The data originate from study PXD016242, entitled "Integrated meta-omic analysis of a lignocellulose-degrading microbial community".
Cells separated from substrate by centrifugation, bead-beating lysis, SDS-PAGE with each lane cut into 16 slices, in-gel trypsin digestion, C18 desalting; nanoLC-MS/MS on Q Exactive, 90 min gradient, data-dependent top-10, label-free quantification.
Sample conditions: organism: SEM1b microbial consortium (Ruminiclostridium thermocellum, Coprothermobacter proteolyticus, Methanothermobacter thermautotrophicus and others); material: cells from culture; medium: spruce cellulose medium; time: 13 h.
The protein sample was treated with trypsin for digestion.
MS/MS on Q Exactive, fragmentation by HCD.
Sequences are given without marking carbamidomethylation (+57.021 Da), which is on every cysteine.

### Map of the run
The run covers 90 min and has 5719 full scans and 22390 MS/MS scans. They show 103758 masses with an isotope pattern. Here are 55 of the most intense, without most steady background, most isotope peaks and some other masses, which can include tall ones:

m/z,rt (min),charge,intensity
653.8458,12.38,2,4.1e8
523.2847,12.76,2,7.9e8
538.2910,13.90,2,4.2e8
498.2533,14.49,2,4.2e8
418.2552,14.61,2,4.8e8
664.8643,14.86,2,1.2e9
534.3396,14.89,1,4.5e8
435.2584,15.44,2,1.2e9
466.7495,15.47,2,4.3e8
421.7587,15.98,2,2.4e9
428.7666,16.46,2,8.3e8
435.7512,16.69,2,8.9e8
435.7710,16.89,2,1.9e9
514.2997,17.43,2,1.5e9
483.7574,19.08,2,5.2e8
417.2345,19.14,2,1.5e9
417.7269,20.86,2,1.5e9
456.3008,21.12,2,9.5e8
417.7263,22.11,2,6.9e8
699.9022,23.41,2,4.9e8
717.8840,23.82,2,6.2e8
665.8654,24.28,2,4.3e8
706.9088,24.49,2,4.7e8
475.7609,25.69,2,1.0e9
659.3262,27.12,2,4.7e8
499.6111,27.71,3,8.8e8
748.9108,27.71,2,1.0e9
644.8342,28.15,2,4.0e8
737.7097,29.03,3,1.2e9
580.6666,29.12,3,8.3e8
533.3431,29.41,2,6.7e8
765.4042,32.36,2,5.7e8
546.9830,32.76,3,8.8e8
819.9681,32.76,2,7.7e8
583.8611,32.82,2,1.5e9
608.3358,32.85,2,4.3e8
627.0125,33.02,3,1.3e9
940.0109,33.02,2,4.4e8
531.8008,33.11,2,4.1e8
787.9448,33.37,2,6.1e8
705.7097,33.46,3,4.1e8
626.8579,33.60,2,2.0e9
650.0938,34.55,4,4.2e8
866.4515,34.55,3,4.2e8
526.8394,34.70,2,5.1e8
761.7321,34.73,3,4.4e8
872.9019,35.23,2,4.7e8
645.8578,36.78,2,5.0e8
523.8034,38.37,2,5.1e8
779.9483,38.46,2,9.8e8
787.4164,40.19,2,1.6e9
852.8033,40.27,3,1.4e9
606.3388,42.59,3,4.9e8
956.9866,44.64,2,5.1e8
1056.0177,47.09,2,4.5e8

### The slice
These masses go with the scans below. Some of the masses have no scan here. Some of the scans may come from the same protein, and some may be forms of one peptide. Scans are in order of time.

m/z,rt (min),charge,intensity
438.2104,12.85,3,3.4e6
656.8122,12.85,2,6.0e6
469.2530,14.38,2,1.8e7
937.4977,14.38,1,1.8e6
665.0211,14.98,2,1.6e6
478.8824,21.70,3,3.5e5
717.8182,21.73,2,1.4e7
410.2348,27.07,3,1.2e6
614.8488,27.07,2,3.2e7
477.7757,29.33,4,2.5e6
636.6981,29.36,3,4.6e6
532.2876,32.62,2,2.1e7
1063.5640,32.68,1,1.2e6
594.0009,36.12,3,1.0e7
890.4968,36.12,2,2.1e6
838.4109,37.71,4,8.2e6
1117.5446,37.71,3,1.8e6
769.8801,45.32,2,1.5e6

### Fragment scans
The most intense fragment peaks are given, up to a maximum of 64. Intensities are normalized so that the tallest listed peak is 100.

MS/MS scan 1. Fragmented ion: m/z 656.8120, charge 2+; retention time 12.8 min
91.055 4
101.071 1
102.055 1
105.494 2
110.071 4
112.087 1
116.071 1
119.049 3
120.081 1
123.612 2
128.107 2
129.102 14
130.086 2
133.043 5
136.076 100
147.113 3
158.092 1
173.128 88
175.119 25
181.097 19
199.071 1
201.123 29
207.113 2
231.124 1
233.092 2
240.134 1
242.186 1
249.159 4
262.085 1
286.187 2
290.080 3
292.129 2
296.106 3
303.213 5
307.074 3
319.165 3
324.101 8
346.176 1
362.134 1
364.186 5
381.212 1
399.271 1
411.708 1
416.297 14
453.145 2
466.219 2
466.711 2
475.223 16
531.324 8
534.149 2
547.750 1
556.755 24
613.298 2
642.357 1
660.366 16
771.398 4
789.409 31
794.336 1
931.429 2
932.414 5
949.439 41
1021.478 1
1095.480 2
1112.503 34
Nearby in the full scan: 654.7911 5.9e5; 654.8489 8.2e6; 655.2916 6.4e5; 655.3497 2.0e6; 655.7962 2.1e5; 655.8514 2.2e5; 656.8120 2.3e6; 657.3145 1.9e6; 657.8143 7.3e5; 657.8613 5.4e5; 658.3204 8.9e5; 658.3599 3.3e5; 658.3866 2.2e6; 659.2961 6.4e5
Assignment: SLYCEEDLKR
Confidence: 0.99
Also possible: none
From: Stage 0 sporulation protein A homolog (Cthe_1805, A3DGE7, Acetivibrio thermocellus)
Labelled peaks:
91.055 4 ?
101.071 1 ?
102.055 1 Imm-E
105.494 2 ?
110.071 4 ?
112.087 1 Imm-R-NH3
116.071 1 ?
119.049 3 ?
120.081 1 ?
123.612 2 ?
128.107 2 ?
129.102 14 ?
130.086 2 ?
133.043 5 Imm-C(cam)
136.076 100 Imm-Y
147.113 3 ?
158.092 1 y1-NH3
173.128 88 a2
175.119 25 y1
181.097 19 ?
199.071 1 ?
201.123 29 b2
207.113 2 ?
231.124 1 ?
233.092 2 ?
240.134 1 ?
242.186 1 internal LK
249.159 4 ?
262.085 1 internal CE-CO
286.187 2 y2-NH3
290.080 3 internal CE
292.129 2 ?
296.106 3 internal YC-CO
303.213 5 y2
307.074 3 ?
319.165 3 ?
324.101 8 internal YC
346.176 1 b3-H2O
362.134 1 ?
364.186 5 b3
381.212 1 ?
399.271 1 y3-NH3
411.708 1 ?
416.297 14 y3
453.145 2 internal YCE
466.219 2 y7-H2O 2+
466.711 2 y7-NH3 2+
475.223 16 y7 2+
531.324 8 y4
534.149 2 internal CEED
547.750 1 y8-H2O 2+
556.755 24 y8 2+
613.298 2 y9 2+
642.357 1 y5-H2O
660.366 16 y5
771.398 4 y6-H2O
789.409 31 y6
794.336 1 ?
931.429 2 y7-H2O
932.414 5 y7-NH3
949.439 41 y7
1021.478 1 ?
1095.480 2 y8-NH3
1112.503 34 y8

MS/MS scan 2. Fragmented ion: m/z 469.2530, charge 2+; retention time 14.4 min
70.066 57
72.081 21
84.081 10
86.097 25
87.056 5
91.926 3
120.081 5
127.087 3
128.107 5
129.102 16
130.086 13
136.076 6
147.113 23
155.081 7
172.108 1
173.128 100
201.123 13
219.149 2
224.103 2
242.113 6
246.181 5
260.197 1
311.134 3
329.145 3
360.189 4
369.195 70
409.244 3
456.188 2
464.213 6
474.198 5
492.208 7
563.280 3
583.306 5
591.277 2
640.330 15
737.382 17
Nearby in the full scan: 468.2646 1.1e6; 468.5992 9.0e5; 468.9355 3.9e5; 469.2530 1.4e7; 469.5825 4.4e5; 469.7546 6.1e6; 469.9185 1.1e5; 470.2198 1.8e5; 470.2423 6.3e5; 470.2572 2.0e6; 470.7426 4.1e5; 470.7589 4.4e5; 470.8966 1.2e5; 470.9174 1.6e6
Assignment: SIPGSSYVK
Confidence: 0.99
Also possible: none
From: Stage 0 sporulation protein A homolog (Cthe_1805, A3DGE7, Acetivibrio thermocellus)
Labelled peaks:
70.066 57 Imm-P
72.081 21 Imm-V
84.081 10 Imm-K-NH3
86.097 25 Imm-L/I
87.056 5 ?
91.926 3 ?
120.081 5 ?
127.087 3 internal PG-CO
128.107 5 ?
129.102 16 y1-H2O
130.086 13 y1-NH3
136.076 6 Imm-Y
147.113 23 y1
155.081 7 internal PG
172.108 1 ?
173.128 100 a2
201.123 13 b2
219.149 2 ?
224.103 2 internal PGS-H2O
242.113 6 internal PGS
246.181 5 y2
260.197 1 ?
311.134 3 ?
329.145 3 internal PGSS
360.189 4 y7-H2O 2+
369.195 70 y7 2+
409.244 3 y3
456.188 2 ?
464.213 6 ?
474.198 5 ?
492.208 7 internal PGSSY
563.280 3 ?
583.306 5 y5
591.277 2 internal PGSSYV
640.330 15 y6
737.382 17 y7

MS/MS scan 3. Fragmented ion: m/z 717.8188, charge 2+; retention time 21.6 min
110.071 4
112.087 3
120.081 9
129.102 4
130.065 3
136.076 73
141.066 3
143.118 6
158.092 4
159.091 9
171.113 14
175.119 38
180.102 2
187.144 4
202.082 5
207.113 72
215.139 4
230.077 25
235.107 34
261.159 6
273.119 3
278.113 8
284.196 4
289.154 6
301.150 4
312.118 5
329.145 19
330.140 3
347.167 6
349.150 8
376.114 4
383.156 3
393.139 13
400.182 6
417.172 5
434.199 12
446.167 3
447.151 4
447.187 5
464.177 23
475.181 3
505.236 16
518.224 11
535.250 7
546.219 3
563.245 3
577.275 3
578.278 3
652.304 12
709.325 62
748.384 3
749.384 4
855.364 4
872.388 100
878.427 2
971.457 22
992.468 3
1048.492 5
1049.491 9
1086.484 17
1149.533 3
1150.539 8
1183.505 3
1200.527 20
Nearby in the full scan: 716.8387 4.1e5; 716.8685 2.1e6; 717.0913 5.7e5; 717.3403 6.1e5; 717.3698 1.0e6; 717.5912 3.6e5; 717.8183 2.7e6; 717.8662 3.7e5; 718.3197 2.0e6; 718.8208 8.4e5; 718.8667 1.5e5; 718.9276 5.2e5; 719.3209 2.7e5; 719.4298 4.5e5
Assignment: AYNDVYGFASGDR
Confidence: 0.99
Also possible: none
From: Stage 0 sporulation protein A homolog (Cthe_1805, A3DGE7, Acetivibrio thermocellus)
Labelled peaks:
110.071 4 ?
112.087 3 Imm-R-NH3
120.081 9 Imm-F
129.102 4 ?
130.065 3 ?
136.076 73 Imm-Y
141.066 3 ?
143.118 6 ?
158.092 4 y1-NH3
159.091 9 ?
171.113 14 ?
175.119 38 y1
180.102 2 ?
187.144 4 ?
202.082 5 internal ND-CO
207.113 72 a2
215.139 4 ?
230.077 25 internal ND
235.107 34 b2
261.159 6 ?
273.119 3 y2-NH3
278.113 8 internal YN
284.196 4 ?
289.154 6 ?
301.150 4 ?
312.118 5 ?
329.145 19 internal NDV
330.140 3 y3-NH3
347.167 6 y3
349.150 8 b3
376.114 4 ?
383.156 3 ?
393.139 13 internal YND
400.182 6 ?
417.172 5 y4-NH3
434.199 12 y4
446.167 3 b4-H2O
447.151 4 b4-NH3
447.187 5 ?
464.177 23 b4
475.181 3 ?
505.236 16 y5
518.224 11 ?
535.250 7 a5
546.219 3 b5-NH3
563.245 3 b5
577.275 3 ?
578.278 3 ?
652.304 12 y6
709.325 62 y7
748.384 3 ?
749.384 4 ?
855.364 4 y8-NH3
872.388 100 y8
878.427 2 ?
971.457 22 y9
992.468 3 ?
1048.492 5 ?
1049.491 9 ?
1086.484 17 y10
1149.533 3 ?
1150.539 8 ?
1183.505 3 y11-NH3
1200.527 20 y11

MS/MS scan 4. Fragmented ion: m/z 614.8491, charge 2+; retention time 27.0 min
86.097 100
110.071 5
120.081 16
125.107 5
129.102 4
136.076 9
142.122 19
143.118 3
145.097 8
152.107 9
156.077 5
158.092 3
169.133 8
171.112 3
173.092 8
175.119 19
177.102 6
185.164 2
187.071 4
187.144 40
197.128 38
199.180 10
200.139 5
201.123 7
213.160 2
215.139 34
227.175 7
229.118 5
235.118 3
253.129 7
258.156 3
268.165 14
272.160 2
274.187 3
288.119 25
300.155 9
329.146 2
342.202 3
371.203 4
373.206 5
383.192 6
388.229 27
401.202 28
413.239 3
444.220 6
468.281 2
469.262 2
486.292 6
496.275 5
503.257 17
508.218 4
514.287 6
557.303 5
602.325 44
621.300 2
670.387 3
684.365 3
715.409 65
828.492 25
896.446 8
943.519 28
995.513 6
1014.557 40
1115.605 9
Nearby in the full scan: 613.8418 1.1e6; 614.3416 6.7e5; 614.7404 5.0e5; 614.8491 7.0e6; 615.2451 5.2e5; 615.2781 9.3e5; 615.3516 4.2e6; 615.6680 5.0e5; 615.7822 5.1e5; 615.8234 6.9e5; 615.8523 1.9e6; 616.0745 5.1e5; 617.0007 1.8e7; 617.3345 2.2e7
Assignment: LTADIIVDNVR
Confidence: 0.99
Also possible: none
From: Stage 0 sporulation protein A homolog (Cthe_1805, A3DGE7, Acetivibrio thermocellus)
Labelled peaks:
86.097 100 Imm-L/I
110.071 5 ?
120.081 16 ?
125.107 5 ?
129.102 4 ?
136.076 9 ?
142.122 19 ?
143.118 3 ?
145.097 8 internal TA-CO
152.107 9 ?
156.077 5 ?
158.092 3 y1-NH3
169.133 8 ?
171.112 3 ?
173.092 8 internal TA
175.119 19 y1
177.102 6 ?
185.164 2 internal IV-CO
187.071 4 internal AD
187.144 40 a2
197.128 38 b2-H2O
199.180 10 internal II-CO
200.139 5 ?
201.123 7 internal DI-CO
213.160 2 internal IV
215.139 34 b2
227.175 7 internal II
229.118 5 internal DI
235.118 3 ?
253.129 7 ?
258.156 3 ?
268.165 14 b3-H2O
272.160 2 ?
274.187 3 y2
288.119 25 internal TAD
300.155 9 internal ADI
329.146 2 internal VDN
342.202 3 internal DII
371.203 4 y3-NH3
373.206 5 a4
383.192 6 b4-H2O
388.229 27 y3
401.202 28 b4
413.239 3 internal ADII
444.220 6 ?
468.281 2 ?
469.262 2 ?
486.292 6 a5
496.275 5 b5-H2O
503.257 17 y4
508.218 4 ?
514.287 6 b5
557.303 5 ?
602.325 44 y5
621.300 2 ?
670.387 3 ?
684.365 3 ?
715.409 65 y6
828.492 25 y7
896.446 8 ?
943.519 28 y8
995.513 6 ?
1014.557 40 y9
1115.605 9 y10

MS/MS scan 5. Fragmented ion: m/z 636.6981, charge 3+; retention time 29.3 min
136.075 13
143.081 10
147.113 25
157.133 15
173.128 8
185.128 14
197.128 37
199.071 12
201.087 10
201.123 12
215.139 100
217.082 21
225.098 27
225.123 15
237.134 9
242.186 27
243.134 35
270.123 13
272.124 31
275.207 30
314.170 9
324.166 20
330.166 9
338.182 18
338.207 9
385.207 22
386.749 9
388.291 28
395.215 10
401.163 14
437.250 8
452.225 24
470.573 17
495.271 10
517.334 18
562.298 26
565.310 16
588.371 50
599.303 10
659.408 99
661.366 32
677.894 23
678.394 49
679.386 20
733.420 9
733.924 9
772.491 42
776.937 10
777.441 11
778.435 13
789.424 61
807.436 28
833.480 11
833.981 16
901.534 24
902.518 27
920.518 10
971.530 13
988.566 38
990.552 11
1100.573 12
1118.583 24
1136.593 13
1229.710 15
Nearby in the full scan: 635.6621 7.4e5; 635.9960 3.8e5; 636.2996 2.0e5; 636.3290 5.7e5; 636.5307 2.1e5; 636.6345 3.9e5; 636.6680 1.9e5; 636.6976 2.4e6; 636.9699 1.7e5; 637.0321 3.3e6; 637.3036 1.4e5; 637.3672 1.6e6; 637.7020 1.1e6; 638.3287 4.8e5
Assignment: ELISHVQISEIAAELKK
Confidence: 0.99
Also possible: none
From: Stage 0 sporulation protein A homolog (Cthe_1805, A3DGE7, Acetivibrio thermocellus)
Labelled peaks:
136.075 13 ?
143.081 10 internal AA
147.113 25 y1
157.133 15 internal IA-CO
173.128 8 internal IS-CO
185.128 14 internal IA
197.128 37 ?
199.071 12 internal SE-H2O
201.087 10 internal AE
201.123 12 internal IS
215.139 100 a2
217.082 21 internal SE
225.098 27 internal SH
225.123 15 b2-H2O
237.134 9 internal HV
242.186 27 internal LK
243.134 35 b2
270.123 13 ?
272.124 31 internal AAE
275.207 30 y2
314.170 9 internal EIA
324.166 20 internal SHV
330.166 9 internal ISE
338.182 18 internal ISH
338.207 9 b3-H2O
385.207 22 internal EIAA
386.749 9 y7 2+
388.291 28 y3
395.215 10 b7-H2O 2+
401.163 14 ?
437.250 8 internal ISHV
452.225 24 internal SHVQ
470.573 17 ?
495.271 10 b9-H2O 2+
517.334 18 y4
562.298 26 b5-H2O
565.310 16 ?
588.371 50 y5
599.303 10 ?
659.408 99 y6
661.366 32 b6-H2O
677.894 23 ?
678.394 49 ?
679.386 20 ?
733.420 9 y13 2+
733.924 9 y13 2+ iso1
772.491 42 y7
776.937 10 y14 2+
777.441 11 y14 2+ iso1
778.435 13 ?
789.424 61 b7-H2O
807.436 28 b7
833.480 11 y15 2+
833.981 16 y15 2+ iso1
901.534 24 y8
902.518 27 ?
920.518 10 b8
971.530 13 y9-NH3
988.566 38 y9
990.552 11 ?
1100.573 12 ?
1118.583 24 b10-H2O
1136.593 13 b10
1229.710 15 y11

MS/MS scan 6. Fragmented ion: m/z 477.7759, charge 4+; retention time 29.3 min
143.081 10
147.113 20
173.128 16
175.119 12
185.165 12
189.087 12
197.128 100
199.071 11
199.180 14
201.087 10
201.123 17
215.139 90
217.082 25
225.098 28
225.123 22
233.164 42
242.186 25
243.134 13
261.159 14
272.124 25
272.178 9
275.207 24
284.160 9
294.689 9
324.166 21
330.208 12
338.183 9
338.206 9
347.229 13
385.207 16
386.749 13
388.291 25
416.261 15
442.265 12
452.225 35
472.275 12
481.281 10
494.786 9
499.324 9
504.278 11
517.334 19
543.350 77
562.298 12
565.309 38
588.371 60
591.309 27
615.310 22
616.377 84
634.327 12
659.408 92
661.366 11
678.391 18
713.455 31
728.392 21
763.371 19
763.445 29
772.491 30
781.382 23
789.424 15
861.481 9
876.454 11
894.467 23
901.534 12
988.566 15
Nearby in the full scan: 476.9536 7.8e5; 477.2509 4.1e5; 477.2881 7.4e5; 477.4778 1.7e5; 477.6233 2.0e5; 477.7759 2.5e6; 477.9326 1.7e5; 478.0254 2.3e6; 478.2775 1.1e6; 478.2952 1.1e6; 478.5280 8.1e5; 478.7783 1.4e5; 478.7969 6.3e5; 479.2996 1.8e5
Same neutral mass as scan 5, in a different charge state and at about the same time. The peaks in common include that scan's y3, y4, y5, y6, y7, y7 2+, y8 and y9.
Assignment: ELISHVQISEIAAELKK
Confidence: 0.99
Also possible: none
From: Stage 0 sporulation protein A homolog (Cthe_1805, A3DGE7, Acetivibrio thermocellus)
Labelled peaks:
143.081 10 ?
147.113 20 y1
173.128 16 ?
175.119 12 ?
185.165 12 ?
189.087 12 ?
197.128 100 ?
199.071 11 ?
199.180 14 ?
201.087 10 ?
201.123 17 ?
215.139 90 a2
217.082 25 ?
225.098 28 ?
225.123 22 b2-H2O
233.164 42 ?
242.186 25 ?
243.134 13 b2
261.159 14 ?
272.124 25 internal AAE
272.178 9 ?
275.207 24 y2
284.160 9 ?
294.689 9 y5 2+
324.166 21 internal SHV
330.208 12 y6 2+
338.183 9 internal ISH
338.206 9 b3-H2O
347.229 13 ?
385.207 16 internal EIAA
386.749 13 y7 2+
388.291 25 y3
416.261 15 ?
442.265 12 y8-H2O 2+
452.225 35 internal SHVQ
472.275 12 ?
481.281 10 ?
494.786 9 y9 2+
499.324 9 y4-H2O
504.278 11 b9 2+
517.334 19 y4
543.350 77 ?
562.298 12 b5-H2O
565.309 38 ?
588.371 60 y5
591.309 27 ?
615.310 22 ?
616.377 84 ?
634.327 12 ?
659.408 92 y6
661.366 11 b6-H2O
678.391 18 ?
713.455 31 ?
728.392 21 ?
763.371 19 ?
763.445 29 ?
772.491 30 y7
781.382 23 ?
789.424 15 b7-H2O
861.481 9 ?
876.454 11 ?
894.467 23 ?
901.534 12 y8
988.566 15 y9

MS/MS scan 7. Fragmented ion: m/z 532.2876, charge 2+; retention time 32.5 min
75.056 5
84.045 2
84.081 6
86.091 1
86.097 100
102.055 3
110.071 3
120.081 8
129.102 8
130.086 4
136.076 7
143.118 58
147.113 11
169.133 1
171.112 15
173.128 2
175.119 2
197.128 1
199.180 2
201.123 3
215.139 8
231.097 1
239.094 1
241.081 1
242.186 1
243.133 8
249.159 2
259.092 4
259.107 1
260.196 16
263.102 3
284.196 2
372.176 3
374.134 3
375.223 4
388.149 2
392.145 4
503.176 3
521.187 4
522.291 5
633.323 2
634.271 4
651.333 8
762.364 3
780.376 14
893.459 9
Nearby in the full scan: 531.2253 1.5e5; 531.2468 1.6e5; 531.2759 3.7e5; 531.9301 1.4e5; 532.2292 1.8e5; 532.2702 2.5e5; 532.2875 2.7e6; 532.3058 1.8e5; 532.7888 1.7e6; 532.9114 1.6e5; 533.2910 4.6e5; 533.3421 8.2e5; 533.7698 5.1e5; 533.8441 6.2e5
Assignment: GIIEEFDIK
Confidence: 0.99
Also possible: none
From: Stage 0 sporulation protein A homolog (Cthe_1805, A3DGE7, Acetivibrio thermocellus)
Labelled peaks:
75.056 5 ?
84.045 2 Imm-E-H2O
84.081 6 Imm-K-NH3
86.091 1 ?
86.097 100 Imm-L/I
102.055 3 Imm-E
110.071 3 ?
120.081 8 Imm-F
129.102 8 y1-H2O
130.086 4 y1-NH3
136.076 7 ?
143.118 58 a2
147.113 11 y1
169.133 1 ?
171.112 15 b2
173.128 2 ?
175.119 2 ?
197.128 1 ?
199.180 2 ?
201.123 3 ?
215.139 8 internal IE-CO
231.097 1 internal EE-CO
239.094 1 ?
241.081 1 internal EE-H2O
242.186 1 y2-H2O
243.133 8 internal IE
249.159 2 ?
259.092 4 internal EE
259.107 1 ?
260.196 16 y2
263.102 3 internal FD
284.196 2 b3
372.176 3 internal IEE
374.134 3 internal EFD-H2O
375.223 4 y3
388.149 2 ?
392.145 4 internal EFD
503.176 3 ?
521.187 4 internal EEFD
522.291 5 y4
633.323 2 y5-H2O
634.271 4 ?
651.333 8 y5
762.364 3 y6-H2O
780.376 14 y6
893.459 9 y7

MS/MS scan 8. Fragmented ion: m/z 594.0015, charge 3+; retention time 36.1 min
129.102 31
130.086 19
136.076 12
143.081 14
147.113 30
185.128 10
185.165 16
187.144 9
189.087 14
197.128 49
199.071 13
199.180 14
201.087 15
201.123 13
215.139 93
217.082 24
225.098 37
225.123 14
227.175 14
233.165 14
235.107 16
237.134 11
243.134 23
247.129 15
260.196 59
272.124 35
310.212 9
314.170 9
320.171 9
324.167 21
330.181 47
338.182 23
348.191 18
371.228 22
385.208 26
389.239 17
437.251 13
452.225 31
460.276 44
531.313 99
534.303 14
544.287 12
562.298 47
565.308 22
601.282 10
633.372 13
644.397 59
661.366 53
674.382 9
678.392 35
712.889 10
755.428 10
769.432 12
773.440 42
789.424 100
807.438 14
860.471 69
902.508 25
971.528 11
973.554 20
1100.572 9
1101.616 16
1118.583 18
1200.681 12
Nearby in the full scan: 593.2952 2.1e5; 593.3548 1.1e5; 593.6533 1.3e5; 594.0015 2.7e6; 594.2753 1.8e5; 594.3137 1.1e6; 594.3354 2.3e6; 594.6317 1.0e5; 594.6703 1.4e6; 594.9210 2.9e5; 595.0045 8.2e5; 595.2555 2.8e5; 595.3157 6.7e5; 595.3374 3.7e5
Against scan 5, this peptide measures about 128.09 Da lighter. Shared peaks include scan 5's b2, b7 and y1. Moved by the same mass: that scan's y3 to 260.196 (y2 here), y4 to 389.239 (y3 here), y5 to 460.276 (y4 here), y6 to 531.313 (y5 here), y7 to 644.397 (y6 here).
Assignment: ELISHVQISEIAAELK
Confidence: 0.99
Also possible: none
From: Stage 0 sporulation protein A homolog (Cthe_1805, A3DGE7, Acetivibrio thermocellus)
Labelled peaks:
129.102 31 y1-H2O
130.086 19 y1-NH3
136.076 12 ?
143.081 14 internal AA
147.113 30 y1
185.128 10 internal IA
185.165 16 ?
187.144 9 ?
189.087 14 internal SE-CO
197.128 49 ?
199.071 13 internal SE-H2O
199.180 14 internal LI-CO
201.087 15 internal AE
201.123 13 internal IS
215.139 93 a2
217.082 24 internal SE
225.098 37 internal SH
225.123 14 b2-H2O
227.175 14 internal LI
233.165 14 ?
235.107 16 ?
237.134 11 internal HV
243.134 23 b2
247.129 15 ?
260.196 59 y2
272.124 35 internal AAE
310.212 9 ?
314.170 9 internal EIA
320.171 9 internal ISH-H2O
324.167 21 internal SHV
330.181 47 ?
338.182 23 internal ISH
348.191 18 ?
371.228 22 y3-H2O
385.208 26 internal EIAA
389.239 17 y3
437.251 13 internal ISHV
452.225 31 internal SHVQ
460.276 44 y4
531.313 99 y5
534.303 14 ?
544.287 12 ?
562.298 47 b5-H2O
565.308 22 ?
601.282 10 ?
633.372 13 ?
644.397 59 y6
661.366 53 b6-H2O
674.382 9 ?
678.392 35 ?
712.889 10 y13 2+
755.428 10 y7-H2O
769.432 12 y14 2+
773.440 42 y7
789.424 100 b7-H2O
807.438 14 b7
860.471 69 y8
902.508 25 b8-H2O
971.528 11 ?
973.554 20 y9
1100.572 9 ?
1101.616 16 y10
1118.583 18 b10-H2O
1200.681 12 y11

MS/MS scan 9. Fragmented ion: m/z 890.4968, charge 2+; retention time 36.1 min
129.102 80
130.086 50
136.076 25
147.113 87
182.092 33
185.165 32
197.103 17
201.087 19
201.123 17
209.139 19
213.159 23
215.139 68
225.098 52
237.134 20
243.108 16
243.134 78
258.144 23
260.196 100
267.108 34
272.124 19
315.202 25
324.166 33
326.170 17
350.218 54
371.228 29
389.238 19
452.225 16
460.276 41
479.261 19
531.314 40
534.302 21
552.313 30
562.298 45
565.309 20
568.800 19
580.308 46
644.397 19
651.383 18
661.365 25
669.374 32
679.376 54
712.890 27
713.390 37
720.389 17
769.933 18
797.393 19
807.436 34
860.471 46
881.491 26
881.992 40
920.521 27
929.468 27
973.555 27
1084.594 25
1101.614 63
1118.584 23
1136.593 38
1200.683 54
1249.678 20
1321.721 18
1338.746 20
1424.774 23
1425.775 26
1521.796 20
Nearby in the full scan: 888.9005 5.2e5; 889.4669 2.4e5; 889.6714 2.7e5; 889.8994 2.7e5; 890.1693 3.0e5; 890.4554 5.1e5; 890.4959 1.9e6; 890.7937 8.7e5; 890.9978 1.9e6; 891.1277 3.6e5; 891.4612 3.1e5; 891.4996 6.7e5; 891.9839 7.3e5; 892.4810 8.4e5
The same neutral mass as scan 8, at another charge and at about the same time. The peaks in common include scan 8's y4, y5, y6, y8, y9, y10, y11 and y13 2+.
Assignment: ELISHVQISEIAAELK
Confidence: 0.99
Also possible: none
From: Stage 0 sporulation protein A homolog (Cthe_1805, A3DGE7, Acetivibrio thermocellus)
Labelled peaks:
129.102 80 y1-H2O
130.086 50 y1-NH3
136.076 25 ?
147.113 87 y1
182.092 33 ?
185.165 32 ?
197.103 17 internal SH-CO
201.087 19 internal AE
201.123 17 internal IS
209.139 19 internal HV-CO
213.159 23 ?
215.139 68 a2
225.098 52 internal SH
237.134 20 internal HV
243.108 16 ?
243.134 78 b2
258.144 23 ?
260.196 100 y2
267.108 34 ?
272.124 19 internal AAE
315.202 25 ?
324.166 33 internal SHV
326.170 17 ?
350.218 54 ?
371.228 29 y3-H2O
389.238 19 y3
452.225 16 internal SHVQ
460.276 41 y4
479.261 19 ?
531.314 40 y5
534.302 21 ?
552.313 30 a5
562.298 45 b5-H2O
565.309 20 ?
568.800 19 b10 2+
580.308 46 b5
644.397 19 y6
651.383 18 a6
661.365 25 b6-H2O
669.374 32 y12 2+
679.376 54 b6
712.890 27 y13 2+
713.390 37 y13 2+ iso1
720.389 17 ?
769.933 18 ?
797.393 19 ?
807.436 34 b7
860.471 46 y8
881.491 26 parent-H2O 2+
881.992 40 parent-H2O 2+ iso1
920.521 27 b8
929.468 27 ?
973.555 27 y9
1084.594 25 y10-NH3
1101.614 63 y10
1118.584 23 b10-H2O
1136.593 38 b10
1200.683 54 y11
1249.678 20 b11
1321.721 18 ?
1338.746 20 ?
1424.774 23 y13
1425.775 26 y13 iso1
1521.796 20 ?

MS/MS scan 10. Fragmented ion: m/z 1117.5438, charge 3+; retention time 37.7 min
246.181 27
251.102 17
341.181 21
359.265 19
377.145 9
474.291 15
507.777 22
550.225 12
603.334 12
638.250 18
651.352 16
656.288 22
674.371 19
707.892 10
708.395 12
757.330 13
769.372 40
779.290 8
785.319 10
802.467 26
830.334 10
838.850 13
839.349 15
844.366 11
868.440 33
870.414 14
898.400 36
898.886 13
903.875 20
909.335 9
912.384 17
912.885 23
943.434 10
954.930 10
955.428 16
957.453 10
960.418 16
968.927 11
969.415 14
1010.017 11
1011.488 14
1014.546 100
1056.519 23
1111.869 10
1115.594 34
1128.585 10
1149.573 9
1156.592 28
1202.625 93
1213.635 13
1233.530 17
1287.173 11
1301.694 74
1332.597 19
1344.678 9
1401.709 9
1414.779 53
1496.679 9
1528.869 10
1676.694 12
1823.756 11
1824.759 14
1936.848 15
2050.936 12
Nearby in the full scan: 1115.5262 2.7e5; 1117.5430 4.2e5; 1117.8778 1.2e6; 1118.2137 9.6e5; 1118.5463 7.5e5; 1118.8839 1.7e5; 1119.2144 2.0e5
Assignment: SYGNQNDFIGHVGGDDFIIVSTPDKAEDIVK
Confidence: 0.99
Also possible: none
From: Stage 0 sporulation protein A homolog (Cthe_1805, A3DGE7, Acetivibrio thermocellus)
Labelled peaks:
246.181 27 y2
251.102 17 b2
341.181 21 internal PDK
359.265 19 y3
377.145 9 internal NDF
474.291 15 y4
507.777 22 y9 2+
550.225 12 b5
603.334 12 y5
638.250 18 ?
651.352 16 y12 2+
656.288 22 internal PDKAED
674.371 19 y6
707.892 10 y13 2+
708.395 12 y13 2+ iso1
757.330 13 ?
769.372 40 ?
779.290 8 b7
785.319 10 ?
802.467 26 y7
830.334 10 b16-NH3 2+
838.850 13 b16 2+
839.349 15 b16 2+ iso1
844.366 11 ?
868.440 33 ?
870.414 14 ?
898.400 36 ?
898.886 13 ?
903.875 20 b17-NH3 2+
909.335 9 b8-NH3
912.384 17 b17 2+
912.885 23 b17 2+ iso1
943.434 10 ?
954.930 10 ?
955.428 16 ?
957.453 10 ?
960.418 16 b18-NH3 2+
968.927 11 b18 2+
969.415 14 ?
1010.017 11 y19 2+
1011.488 14 ?
1014.546 100 y9
1056.519 23 ?
1111.869 10 parent-NH3 3+
1115.594 34 y10
1128.585 10 ?
1149.573 9 ?
1156.592 28 y22 2+
1202.625 93 y11
1213.635 13 ?
1233.530 17 b11
1287.173 11 ?
1301.694 74 y12
1332.597 19 b12
1344.678 9 ?
1401.709 9 ?
1414.779 53 y13
1496.679 9 b28 2+
1528.869 10 ?
1676.694 12 b16
1823.756 11 b17
1824.759 14 b17 iso1
1936.848 15 b18
2050.936 12 ?

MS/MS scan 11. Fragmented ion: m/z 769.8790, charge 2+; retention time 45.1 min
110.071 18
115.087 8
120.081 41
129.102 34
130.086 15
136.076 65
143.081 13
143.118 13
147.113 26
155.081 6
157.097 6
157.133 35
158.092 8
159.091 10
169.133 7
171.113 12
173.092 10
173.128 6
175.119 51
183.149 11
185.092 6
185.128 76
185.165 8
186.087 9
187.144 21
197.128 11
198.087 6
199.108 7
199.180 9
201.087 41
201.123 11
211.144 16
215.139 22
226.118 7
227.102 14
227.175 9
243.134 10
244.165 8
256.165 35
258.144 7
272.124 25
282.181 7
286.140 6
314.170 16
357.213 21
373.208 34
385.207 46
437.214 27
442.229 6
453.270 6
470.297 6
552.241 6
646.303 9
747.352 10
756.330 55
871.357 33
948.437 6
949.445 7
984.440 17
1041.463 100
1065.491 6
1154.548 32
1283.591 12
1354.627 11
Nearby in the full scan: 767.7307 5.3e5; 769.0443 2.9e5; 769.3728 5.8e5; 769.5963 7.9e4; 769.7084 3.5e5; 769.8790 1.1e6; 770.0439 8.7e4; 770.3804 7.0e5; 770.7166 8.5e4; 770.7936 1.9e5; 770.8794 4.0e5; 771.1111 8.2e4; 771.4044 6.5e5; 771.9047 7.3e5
Assignment: LAAEIGLDGFDFDR
Confidence: 0.99
Also possible: none
From: Radical SAM domain protein (Cthe_1309, A3DF12, Acetivibrio thermocellus)
Labelled peaks:
110.071 18 ?
115.087 8 internal AA-CO
120.081 41 Imm-F
129.102 34 ?
130.086 15 ?
136.076 65 ?
143.081 13 internal AA
143.118 13 internal IG-CO
147.113 26 ?
155.081 6 ?
157.097 6 ?
157.133 35 a2
158.092 8 y1-NH3
159.091 10 ?
169.133 7 ?
171.113 12 internal IG
173.092 10 internal AE-CO
173.128 6 ?
175.119 51 y1
183.149 11 ?
185.092 6 ?
185.128 76 b2
185.165 8 ?
186.087 9 ?
187.144 21 ?
197.128 11 ?
198.087 6 ?
199.108 7 ?
199.180 9 ?
201.087 41 internal AE
201.123 11 ?
211.144 16 ?
215.139 22 internal EI-CO
226.118 7 ?
227.102 14 ?
227.175 9 ?
243.134 10 internal EI
244.165 8 ?
256.165 35 b3
258.144 7 ?
272.124 25 internal AAE
282.181 7 ?
286.140 6 internal GLD
314.170 16 internal AEI
357.213 21 a4
373.208 34 ?
385.207 46 b4
437.214 27 y3
442.229 6 ?
453.270 6 ?
470.297 6 ?
552.241 6 y4
646.303 9 ?
747.352 10 ?
756.330 55 y6
871.357 33 y7
948.437 6 ?
949.445 7 ?
984.440 17 y8
1041.463 100 y9
1065.491 6 ?
1154.548 32 y10
1283.591 12 y11
1354.627 11 y12

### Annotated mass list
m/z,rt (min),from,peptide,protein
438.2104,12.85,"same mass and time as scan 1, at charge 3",SLYCEEDLKR,Stage 0 sporulation protein A homolog (A3DGE7)
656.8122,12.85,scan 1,SLYCEEDLKR,Stage 0 sporulation protein A homolog (A3DGE7)
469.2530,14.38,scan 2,SIPGSSYVK,Stage 0 sporulation protein A homolog (A3DGE7)
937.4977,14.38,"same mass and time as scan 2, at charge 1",SIPGSSYVK,Stage 0 sporulation protein A homolog (A3DGE7)
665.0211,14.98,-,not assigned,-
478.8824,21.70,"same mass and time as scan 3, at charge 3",AYNDVYGFASGDR,Stage 0 sporulation protein A homolog (A3DGE7)
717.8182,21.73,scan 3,AYNDVYGFASGDR,Stage 0 sporulation protein A homolog (A3DGE7)
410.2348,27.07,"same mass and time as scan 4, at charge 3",LTADIIVDNVR,Stage 0 sporulation protein A homolog (A3DGE7)
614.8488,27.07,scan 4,LTADIIVDNVR,Stage 0 sporulation protein A homolog (A3DGE7)
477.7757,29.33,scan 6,ELISHVQISEIAAELKK,Stage 0 sporulation protein A homolog (A3DGE7)
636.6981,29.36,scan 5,ELISHVQISEIAAELKK,Stage 0 sporulation protein A homolog (A3DGE7)
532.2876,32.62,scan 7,GIIEEFDIK,Stage 0 sporulation protein A homolog (A3DGE7)
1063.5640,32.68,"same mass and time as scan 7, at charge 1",GIIEEFDIK,Stage 0 sporulation protein A homolog (A3DGE7)
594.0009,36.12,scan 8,ELISHVQISEIAAELK,Stage 0 sporulation protein A homolog (A3DGE7)
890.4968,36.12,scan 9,ELISHVQISEIAAELK,Stage 0 sporulation protein A homolog (A3DGE7)
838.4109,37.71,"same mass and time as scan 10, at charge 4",SYGNQNDFIGHVGGDDFIIVSTPDKAEDIVK,Stage 0 sporulation protein A homolog (A3DGE7)
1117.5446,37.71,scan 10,SYGNQNDFIGHVGGDDFIIVSTPDKAEDIVK,Stage 0 sporulation protein A homolog (A3DGE7)
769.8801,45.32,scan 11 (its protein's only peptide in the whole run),LAAEIGLDGFDFDR,Radical SAM domain protein (A3DF12) (rests on one peptide)

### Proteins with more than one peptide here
- Scans 1, 2, 3, 4, 5, 6, 7, 8, 9 and 10: 8 peptides of Stage 0 sporulation protein A homolog (Cthe_1805, A3DGE7, Acetivibrio thermocellus). These scans cover residues 168-180, 184-234, 237-246, 277-293 and 297-305 of its 310 residues.